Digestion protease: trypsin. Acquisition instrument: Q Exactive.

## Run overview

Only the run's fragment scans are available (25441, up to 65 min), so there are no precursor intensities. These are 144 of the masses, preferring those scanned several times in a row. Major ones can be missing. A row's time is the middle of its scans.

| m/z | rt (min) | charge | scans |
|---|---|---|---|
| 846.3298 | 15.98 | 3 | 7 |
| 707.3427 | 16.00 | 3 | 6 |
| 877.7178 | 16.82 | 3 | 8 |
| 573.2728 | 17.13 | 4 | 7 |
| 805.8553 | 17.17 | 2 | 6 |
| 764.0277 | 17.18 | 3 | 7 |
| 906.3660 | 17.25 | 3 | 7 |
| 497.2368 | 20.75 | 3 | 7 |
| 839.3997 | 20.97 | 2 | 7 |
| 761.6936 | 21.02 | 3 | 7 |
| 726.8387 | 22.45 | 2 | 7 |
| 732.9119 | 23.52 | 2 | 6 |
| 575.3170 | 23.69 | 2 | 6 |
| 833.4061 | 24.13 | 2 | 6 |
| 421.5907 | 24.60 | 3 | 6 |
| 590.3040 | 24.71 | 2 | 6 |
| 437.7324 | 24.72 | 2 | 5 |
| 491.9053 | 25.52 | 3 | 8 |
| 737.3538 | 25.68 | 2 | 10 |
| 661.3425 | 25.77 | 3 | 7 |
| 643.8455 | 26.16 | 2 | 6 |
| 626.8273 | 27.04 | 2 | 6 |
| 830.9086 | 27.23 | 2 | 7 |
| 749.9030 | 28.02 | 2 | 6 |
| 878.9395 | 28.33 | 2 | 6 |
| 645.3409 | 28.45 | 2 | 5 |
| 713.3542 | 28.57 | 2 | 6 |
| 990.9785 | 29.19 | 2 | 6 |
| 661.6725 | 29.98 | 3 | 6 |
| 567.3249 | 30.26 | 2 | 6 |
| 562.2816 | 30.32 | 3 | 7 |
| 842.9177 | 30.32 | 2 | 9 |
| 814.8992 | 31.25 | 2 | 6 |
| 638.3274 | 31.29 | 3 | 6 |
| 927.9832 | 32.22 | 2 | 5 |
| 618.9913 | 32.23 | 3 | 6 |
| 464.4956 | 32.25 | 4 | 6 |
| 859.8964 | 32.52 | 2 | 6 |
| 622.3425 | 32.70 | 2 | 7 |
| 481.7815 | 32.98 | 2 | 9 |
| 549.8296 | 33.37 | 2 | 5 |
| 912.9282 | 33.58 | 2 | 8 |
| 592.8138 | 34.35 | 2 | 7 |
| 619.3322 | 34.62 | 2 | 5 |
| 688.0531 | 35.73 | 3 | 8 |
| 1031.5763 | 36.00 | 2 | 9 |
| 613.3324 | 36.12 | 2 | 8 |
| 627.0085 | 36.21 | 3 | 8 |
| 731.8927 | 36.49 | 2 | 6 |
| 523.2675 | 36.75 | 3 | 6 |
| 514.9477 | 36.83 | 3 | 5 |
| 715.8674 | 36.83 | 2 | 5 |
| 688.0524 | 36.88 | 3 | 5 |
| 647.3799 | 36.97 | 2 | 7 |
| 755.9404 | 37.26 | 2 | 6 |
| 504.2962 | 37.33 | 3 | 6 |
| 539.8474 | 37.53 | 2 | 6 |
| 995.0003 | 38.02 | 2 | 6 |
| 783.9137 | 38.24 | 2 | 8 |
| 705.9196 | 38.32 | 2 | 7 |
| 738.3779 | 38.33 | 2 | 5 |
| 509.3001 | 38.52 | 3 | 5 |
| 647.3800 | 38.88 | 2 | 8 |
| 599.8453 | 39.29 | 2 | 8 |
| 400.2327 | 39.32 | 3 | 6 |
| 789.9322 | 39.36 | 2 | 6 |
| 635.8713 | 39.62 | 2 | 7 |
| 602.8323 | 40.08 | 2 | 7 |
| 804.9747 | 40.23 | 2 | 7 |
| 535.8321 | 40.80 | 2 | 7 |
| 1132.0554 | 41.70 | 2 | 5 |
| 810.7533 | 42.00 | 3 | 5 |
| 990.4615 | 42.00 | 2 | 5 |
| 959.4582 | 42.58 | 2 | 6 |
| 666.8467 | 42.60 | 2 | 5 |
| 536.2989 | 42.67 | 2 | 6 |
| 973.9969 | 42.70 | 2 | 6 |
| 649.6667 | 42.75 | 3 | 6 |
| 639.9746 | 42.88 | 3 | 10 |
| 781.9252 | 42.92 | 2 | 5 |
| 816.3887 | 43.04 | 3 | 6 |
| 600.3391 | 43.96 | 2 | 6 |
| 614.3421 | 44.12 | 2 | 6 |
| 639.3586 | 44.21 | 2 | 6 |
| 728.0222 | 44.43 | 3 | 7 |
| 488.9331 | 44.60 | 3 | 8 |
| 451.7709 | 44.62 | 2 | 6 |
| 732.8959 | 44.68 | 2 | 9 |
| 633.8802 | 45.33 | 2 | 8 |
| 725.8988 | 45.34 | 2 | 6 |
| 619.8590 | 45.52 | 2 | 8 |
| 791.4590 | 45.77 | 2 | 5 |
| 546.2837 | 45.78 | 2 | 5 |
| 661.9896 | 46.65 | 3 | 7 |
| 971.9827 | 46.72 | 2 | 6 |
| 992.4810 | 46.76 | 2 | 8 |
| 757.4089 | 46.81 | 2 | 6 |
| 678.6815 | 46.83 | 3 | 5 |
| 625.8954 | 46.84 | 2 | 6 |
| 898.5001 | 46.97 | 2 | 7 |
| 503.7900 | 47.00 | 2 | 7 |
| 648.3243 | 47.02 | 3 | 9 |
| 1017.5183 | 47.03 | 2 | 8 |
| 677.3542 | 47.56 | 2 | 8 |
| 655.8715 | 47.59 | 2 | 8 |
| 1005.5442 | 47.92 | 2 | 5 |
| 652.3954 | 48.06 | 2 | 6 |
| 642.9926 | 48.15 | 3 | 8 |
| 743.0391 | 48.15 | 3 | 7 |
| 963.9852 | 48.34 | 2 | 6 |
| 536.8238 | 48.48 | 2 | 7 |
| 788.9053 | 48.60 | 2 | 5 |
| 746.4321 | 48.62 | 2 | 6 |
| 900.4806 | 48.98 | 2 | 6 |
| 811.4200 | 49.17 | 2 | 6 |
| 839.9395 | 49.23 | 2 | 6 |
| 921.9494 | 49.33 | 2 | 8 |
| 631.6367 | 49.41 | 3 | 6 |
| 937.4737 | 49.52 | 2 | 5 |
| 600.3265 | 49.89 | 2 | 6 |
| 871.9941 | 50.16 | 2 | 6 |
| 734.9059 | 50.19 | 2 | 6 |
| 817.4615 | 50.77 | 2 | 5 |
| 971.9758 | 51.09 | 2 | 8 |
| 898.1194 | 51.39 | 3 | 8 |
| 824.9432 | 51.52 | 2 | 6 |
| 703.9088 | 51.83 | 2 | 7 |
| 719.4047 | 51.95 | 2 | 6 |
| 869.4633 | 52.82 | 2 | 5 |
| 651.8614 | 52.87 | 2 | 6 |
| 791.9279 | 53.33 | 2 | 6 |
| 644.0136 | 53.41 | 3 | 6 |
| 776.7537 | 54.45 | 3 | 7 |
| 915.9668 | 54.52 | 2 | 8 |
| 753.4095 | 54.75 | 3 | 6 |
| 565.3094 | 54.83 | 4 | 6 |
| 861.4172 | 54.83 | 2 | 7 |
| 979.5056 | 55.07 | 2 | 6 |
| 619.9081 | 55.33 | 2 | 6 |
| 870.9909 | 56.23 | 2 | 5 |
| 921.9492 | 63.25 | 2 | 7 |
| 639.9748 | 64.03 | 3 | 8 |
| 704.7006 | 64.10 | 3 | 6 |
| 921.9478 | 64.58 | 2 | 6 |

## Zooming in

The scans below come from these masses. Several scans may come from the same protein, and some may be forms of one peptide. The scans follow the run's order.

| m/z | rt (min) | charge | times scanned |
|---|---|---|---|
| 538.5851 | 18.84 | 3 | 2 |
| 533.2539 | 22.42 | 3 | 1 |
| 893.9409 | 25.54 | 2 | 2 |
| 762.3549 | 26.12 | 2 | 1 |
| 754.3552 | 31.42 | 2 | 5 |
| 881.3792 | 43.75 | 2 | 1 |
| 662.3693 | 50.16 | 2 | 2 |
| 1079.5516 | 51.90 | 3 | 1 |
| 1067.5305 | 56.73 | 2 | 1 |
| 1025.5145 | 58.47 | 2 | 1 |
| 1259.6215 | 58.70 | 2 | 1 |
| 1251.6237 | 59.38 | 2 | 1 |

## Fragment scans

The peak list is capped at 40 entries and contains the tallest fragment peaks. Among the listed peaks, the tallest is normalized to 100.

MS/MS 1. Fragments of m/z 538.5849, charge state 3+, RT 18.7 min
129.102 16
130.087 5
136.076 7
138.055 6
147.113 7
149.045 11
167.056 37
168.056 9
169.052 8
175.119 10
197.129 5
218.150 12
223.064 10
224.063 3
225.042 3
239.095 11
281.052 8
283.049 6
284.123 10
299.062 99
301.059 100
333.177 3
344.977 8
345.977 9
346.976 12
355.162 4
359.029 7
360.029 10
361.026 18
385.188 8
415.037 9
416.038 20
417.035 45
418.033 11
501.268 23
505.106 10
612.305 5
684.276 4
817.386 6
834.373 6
Peptide: IGDHM(ox)NIGMQPADAK (good, 90%)
Ions assigned: 129.102 y1-H2O, 130.087 y1-NH3, 147.113 y1, 218.150 y2, 333.177 y3, 501.268 y5, 612.305 y6-NH3, 684.276 b6, 817.386 y8

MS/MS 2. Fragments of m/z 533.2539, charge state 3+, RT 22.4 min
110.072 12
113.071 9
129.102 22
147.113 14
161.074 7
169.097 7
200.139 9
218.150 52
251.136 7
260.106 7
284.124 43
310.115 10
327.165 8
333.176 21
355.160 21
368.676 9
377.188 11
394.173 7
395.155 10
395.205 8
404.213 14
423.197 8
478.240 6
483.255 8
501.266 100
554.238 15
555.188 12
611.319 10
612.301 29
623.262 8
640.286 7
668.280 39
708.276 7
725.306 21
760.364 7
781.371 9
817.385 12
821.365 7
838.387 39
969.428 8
Against scan 1, the neutral mass is about 15.99 Da lighter. Recurring here: that scan's y1, y2, y3, y5 and y8. Shifted by that mass: that scan's b6 to 668.280.
Peptide: IGDHMNIGMQPADAK (firm, 99%)
Ions assigned: 110.072 immonium H, 129.102 y1-H2O, 147.113 y1, 169.097 PA internal, 200.139 y2-H2O, 218.150 y2, 251.136 y5++, 260.106 MQ internal, 284.124 PAD internal, 310.115 GDH internal, 333.176 y3, 355.160 PADA internal, 395.205 a4, 404.213 y4, 423.197 b4, 483.255 y5-H2O, 501.266 y5, 554.238 b5, 611.319 y6-H2O, 612.301 y6-NH3, 640.286 a6, 668.280 b6, 760.364 y7, 781.371 b7, 817.385 y8, 821.365 b8-NH3, 838.387 b8, 969.428 b9

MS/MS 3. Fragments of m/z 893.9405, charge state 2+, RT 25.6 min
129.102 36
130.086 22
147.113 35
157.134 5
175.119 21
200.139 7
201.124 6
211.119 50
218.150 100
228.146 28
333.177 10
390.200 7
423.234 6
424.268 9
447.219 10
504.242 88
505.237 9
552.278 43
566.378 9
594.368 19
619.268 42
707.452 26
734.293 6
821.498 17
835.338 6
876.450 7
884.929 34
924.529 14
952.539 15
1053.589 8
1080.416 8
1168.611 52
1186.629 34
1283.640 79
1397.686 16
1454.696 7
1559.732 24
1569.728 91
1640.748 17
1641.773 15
Peptide: ARPVGILNMTDDGGGDAK (firm, 99%)
Ions assigned: 129.102 y1-H2O, 130.086 y1-NH3, 147.113 y1, 200.139 y2-H2O, 201.124 y2-NH3, 211.119 b2-NH3, 218.150 y2, 228.146 b2, 333.177 y3, 390.200 y4, 424.268 b4, 447.219 y5, 504.242 y6, 566.378 a6, 594.368 b6, 619.268 y7, 707.452 b7, 734.293 y8, 821.498 b8, 835.338 y9, 884.929 prec-H2O++, 952.539 b9, 1053.589 b10, 1080.416 y11, 1168.611 b11, 1283.640 b12, 1397.686 b14, 1454.696 b15, 1559.732 y16, 1569.728 b16, 1640.748 b17

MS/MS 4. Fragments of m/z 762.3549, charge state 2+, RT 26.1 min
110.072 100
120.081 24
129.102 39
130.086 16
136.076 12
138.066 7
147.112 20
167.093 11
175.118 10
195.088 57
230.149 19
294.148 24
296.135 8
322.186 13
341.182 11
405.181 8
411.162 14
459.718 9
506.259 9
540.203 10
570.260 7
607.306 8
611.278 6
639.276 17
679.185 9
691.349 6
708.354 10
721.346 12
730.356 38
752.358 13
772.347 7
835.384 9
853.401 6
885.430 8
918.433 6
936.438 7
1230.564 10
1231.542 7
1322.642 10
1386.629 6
Peptide: HGTDEVITTFEM(ox)K (firm, 99%)
Ions assigned: 110.072 immonium H, 120.081 immonium F, 129.102 y1-H2O, 130.086 y1-NH3, 147.112 y1, 167.093 a2, 195.088 b2, 230.149 y2-CH4SO, 294.148 y2, 296.135 b3, 405.181 y3-H2O, 411.162 b4, 506.259 y4-CH4SO, 540.203 b5, 570.260 y4, 607.306 y5-CH4SO, 611.278 a6, 639.276 b6, 708.354 y6-CH4SO, 730.356 prec-CH4SO++, 752.358 b7, 772.347 y6, 835.384 b8-H2O, 853.401 b8, 885.430 y7, 936.438 b9-H2O, 1230.564 b11, 1322.642 y12-CH4SO, 1386.629 y12

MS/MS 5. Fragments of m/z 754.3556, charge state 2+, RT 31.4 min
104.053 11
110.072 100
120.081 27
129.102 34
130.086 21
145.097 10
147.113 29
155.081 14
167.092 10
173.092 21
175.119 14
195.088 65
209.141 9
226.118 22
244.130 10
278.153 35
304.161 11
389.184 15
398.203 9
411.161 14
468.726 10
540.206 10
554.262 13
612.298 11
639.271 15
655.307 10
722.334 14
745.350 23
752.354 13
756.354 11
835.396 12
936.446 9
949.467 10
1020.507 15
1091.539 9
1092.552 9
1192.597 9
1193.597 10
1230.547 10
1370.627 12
Relative to scan 4, the neutral mass is about 16.00 Da lighter. Recurring here: that scan's b2, b4, b5, b6, b7, b11 and y1. Shifted by that mass: that scan's y2 to 278.153, y4 to 554.262, y6 to 756.354, y12 to 1370.627.
Peptide: HGTDEVITTFEMK (firm, 99%)
Ions assigned: 104.053 immonium M, 110.072 immonium H, 120.081 immonium F, 129.102 y1-H2O, 130.086 y1-NH3, 147.113 y1, 167.092 a2, 195.088 b2, 278.153 y2, 389.184 y3-H2O, 411.161 b4, 468.726 b9-H2O++, 540.206 b5, 554.262 y4, 639.271 b6, 655.307 y5, 745.350 prec-H2O++, 752.354 b7, 756.354 y6, 835.396 b8-H2O, 936.446 b9-H2O, 1230.547 b11, 1370.627 y12

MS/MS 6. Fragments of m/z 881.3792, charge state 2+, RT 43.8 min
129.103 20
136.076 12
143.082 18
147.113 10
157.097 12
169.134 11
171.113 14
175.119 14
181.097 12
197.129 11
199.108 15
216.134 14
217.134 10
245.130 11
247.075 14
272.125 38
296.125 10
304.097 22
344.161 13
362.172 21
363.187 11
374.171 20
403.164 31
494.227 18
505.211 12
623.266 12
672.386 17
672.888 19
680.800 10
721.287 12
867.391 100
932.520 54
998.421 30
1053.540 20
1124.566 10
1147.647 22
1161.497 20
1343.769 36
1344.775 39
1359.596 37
Peptide: VGMDPTYMPFEMTDK (firm, 98%)
Ions assigned: 129.103 a2, 136.076 immonium Y, 147.113 y1, 157.097 b2, 304.097 GMD internal, 344.161 PTY-H2O internal, 362.172 PTY internal, 363.187 y3, 374.171 PFE internal, 403.164 b4, 494.227 y4, 505.211 MPFE internal, 623.266 y5, 721.287 PFEMTD internal, 867.391 y7, 1161.497 y9, 1359.596 y11

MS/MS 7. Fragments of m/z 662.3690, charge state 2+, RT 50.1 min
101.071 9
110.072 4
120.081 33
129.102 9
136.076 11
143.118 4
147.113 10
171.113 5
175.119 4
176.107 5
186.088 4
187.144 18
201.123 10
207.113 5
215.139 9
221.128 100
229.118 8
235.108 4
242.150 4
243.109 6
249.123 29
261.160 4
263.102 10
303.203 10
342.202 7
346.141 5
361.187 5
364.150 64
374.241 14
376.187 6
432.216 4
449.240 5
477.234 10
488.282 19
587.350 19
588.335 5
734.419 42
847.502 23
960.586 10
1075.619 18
Peptide: TFDLLFVNAGVK (firm, 99%)
Ions assigned: 120.081 immonium F, 129.102 y1-H2O, 147.113 y1, 186.088 NA internal, 201.123 DL-CO internal, 221.128 a2, 229.118 DL internal, 235.108 FD-CO internal, 243.109 NAG internal, 249.123 b2, 261.160 LF internal, 263.102 FD internal, 303.203 y3, 342.202 DLL internal, 346.141 b3-H2O, 361.187 FVN internal, 364.150 b3, 374.241 y4, 376.187 FDL internal, 449.240 a4, 477.234 b4, 488.282 y5, 587.350 y6, 734.419 y7, 847.502 y8, 960.586 y9, 1075.619 y10

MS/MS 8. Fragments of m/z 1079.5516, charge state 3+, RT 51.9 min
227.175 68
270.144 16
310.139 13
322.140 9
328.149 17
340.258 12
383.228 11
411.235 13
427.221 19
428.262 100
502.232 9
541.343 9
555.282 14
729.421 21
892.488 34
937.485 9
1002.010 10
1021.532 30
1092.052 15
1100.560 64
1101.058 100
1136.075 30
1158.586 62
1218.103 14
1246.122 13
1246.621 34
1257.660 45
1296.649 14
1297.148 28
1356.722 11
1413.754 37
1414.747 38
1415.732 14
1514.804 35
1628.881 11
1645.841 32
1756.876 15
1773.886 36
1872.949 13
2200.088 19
Peptide: ILLSSMTGYAPTEVQMTGVVHEYSTIPGVR (firm, 99%)
Ions assigned: 227.175 b2, 270.144 APT internal, 310.139 PTE-H2O internal, 322.140 TGY internal, 328.149 PTE internal, 340.258 b3, 411.235 y4-NH3, 427.221 PTEV internal, 428.262 y4, 541.343 y5, 729.421 y7, 892.488 y8, 1021.532 y9, 1092.052 y20-NH3++, 1100.560 y20++, 1101.058 y20++ isotope, 1136.075 y21++, 1158.586 y10, 1246.122 y23++, 1246.621 y23++ isotope, 1257.660 y11, 1296.649 y24++, 1297.148 y24++ isotope, 1356.722 y12, 1413.754 y13, 1414.747 y13 isotope, 1514.804 y14, 1645.841 y15, 1756.876 y16-NH3, 1773.886 y16, 1872.949 y17, 2200.088 y20

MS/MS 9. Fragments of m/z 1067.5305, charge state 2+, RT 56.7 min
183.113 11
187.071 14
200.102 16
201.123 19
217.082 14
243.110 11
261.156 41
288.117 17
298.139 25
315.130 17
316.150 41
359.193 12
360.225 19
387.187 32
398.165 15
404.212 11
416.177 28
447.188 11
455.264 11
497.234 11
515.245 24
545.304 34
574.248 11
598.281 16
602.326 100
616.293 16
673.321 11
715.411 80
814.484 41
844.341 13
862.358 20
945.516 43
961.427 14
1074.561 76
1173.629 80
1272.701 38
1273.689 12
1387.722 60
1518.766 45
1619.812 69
Peptide: VTDAQTMDVVEMVLGGQVNK (firm, 99%)
Ions assigned: 183.113 b2-H2O, 187.071 DA internal, 200.102 AQ internal, 201.123 b2, 217.082 TD internal, 243.110 GGQ internal, 261.156 y2, 288.117 TDA internal, 298.139 b3-H2O, 315.130 DAQ internal, 316.150 b3, 359.193 a4, 360.225 y3, 387.187 b4, 416.177 TDAQ internal, 447.188 TMDV internal, 497.234 b5-H2O, 515.245 b5, 545.304 y5, 598.281 b6-H2O, 602.326 y6, 616.293 b6, 715.411 y7, 814.484 y8, 862.358 b8, 945.516 y9, 961.427 b9, 1074.561 y10, 1173.629 y11, 1272.701 y12, 1387.722 y13, 1518.766 y14, 1619.812 y15

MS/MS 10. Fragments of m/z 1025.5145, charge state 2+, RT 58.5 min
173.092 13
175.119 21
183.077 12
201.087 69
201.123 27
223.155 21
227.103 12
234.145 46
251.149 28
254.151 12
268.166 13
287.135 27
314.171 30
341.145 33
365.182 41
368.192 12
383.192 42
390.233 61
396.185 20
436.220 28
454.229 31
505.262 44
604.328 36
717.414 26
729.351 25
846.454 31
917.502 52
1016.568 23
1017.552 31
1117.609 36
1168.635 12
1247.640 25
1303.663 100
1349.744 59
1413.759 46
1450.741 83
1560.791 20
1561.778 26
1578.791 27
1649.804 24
Peptide: EALSAQFGETVAELVDGVSK (good, 90%)
Ions assigned: 173.092 a2, 183.077 b2-H2O, 201.087 b2, 201.123 LS internal, 234.145 y2, 287.135 SAQ internal, 314.171 b3, 383.192 b4-H2O, 390.233 y4, 454.229 b5-H2O, 505.262 y5, 604.328 y6, 717.414 y7, 729.351 b7-H2O, 846.454 y8, 917.502 y9, 1016.568 y10, 1117.609 y11, 1303.663 y13, 1450.741 y14, 1560.791 y15-H2O, 1561.778 y15-NH3, 1578.791 y15

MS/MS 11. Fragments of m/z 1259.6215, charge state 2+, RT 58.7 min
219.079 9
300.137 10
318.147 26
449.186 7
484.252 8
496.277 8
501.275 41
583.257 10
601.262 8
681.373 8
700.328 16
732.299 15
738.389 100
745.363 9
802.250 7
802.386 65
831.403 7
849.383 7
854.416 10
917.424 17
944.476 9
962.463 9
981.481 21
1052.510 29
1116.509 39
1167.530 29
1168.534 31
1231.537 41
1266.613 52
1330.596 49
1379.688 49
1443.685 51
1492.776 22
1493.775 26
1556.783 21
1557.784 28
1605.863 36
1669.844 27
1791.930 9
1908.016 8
Peptide: VMSMVDSVLLLVDAQDGPM(ox)PQTR (firm, 99%)
Ions assigned: 219.079 MS internal, 300.137 b3-H2O, 318.147 b3, 449.186 b4, 484.252 y4-NH3, 501.275 y4, 732.299 b7-H2O, 738.389 y7-CH4SO, 745.363 y6, 802.386 y7, 849.383 b8, 917.424 y8, 962.463 b9, 1052.510 y10-CH4SO, 1116.509 y10, 1167.530 y11-CH4SO, 1168.534 y11-CH4SO isotope, 1231.537 y11, 1330.596 y12, 1379.688 y13-CH4SO, 1443.685 y13, 1492.776 y14-CH4SO, 1493.775 y14-CH4SO isotope, 1556.783 y14, 1557.784 y14 isotope, 1605.863 y15-CH4SO, 1669.844 y15

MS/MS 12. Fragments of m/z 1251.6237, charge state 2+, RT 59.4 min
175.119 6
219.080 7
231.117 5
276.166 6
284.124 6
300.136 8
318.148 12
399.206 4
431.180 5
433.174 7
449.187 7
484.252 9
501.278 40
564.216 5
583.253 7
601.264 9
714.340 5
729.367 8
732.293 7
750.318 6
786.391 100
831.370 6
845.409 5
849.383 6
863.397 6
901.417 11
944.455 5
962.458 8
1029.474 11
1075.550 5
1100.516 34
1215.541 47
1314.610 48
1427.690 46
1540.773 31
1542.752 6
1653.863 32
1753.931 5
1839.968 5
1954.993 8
Compared with scan 11, this peptide measures about 16.00 Da lighter. Recurring here: that scan's b3, b4, b8, b9 and y4. Shifted by that mass: scan 11's y6 to 729.367, y7 to 786.391, y8 to 901.417, y10 to 1100.516, y11 to 1215.541.
Peptide: VMSMVDSVLLLVDAQDGPMPQTR (firm, 99%)
Ions assigned: 175.119 y1, 219.080 MS internal, 231.117 b2, 276.166 y2, 300.136 b3-H2O, 318.148 b3, 431.180 b4-H2O, 433.174 SMVD internal, 449.187 b4, 484.252 y4-NH3, 501.278 y4, 729.367 y6, 750.318 b7, 786.391 y7, 831.370 b8-H2O, 849.383 b8, 901.417 y8, 944.455 b9-H2O, 962.458 b9, 1029.474 y9, 1075.550 b10, 1100.516 y10, 1215.541 y11, 1314.610 y12, 1427.690 y13, 1540.773 y14, 1653.863 y15, 1839.968 y17, 1954.993 y18

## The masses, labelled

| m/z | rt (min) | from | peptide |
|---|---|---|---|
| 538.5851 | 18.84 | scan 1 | IGDHM(ox)NIGMQPADAK |
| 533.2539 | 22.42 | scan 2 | IGDHMNIGMQPADAK |
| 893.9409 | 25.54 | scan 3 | ARPVGILNMTDDGGGDAK |
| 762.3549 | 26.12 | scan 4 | HGTDEVITTFEM(ox)K |
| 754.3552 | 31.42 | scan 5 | HGTDEVITTFEMK |
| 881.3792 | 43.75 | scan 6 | VGMDPTYMPFEMTDK |
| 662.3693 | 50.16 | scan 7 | TFDLLFVNAGVK |
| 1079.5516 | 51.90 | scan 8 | ILLSSMTGYAPTEVQMTGVVHEYSTIPGVR |
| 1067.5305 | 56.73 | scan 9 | VTDAQTMDVVEMVLGGQVNK |
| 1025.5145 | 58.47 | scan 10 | EALSAQFGETVAELVDGVSK |
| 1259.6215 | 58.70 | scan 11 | VMSMVDSVLLLVDAQDGPM(ox)PQTR |
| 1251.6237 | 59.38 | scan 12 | VMSMVDSVLLLVDAQDGPMPQTR |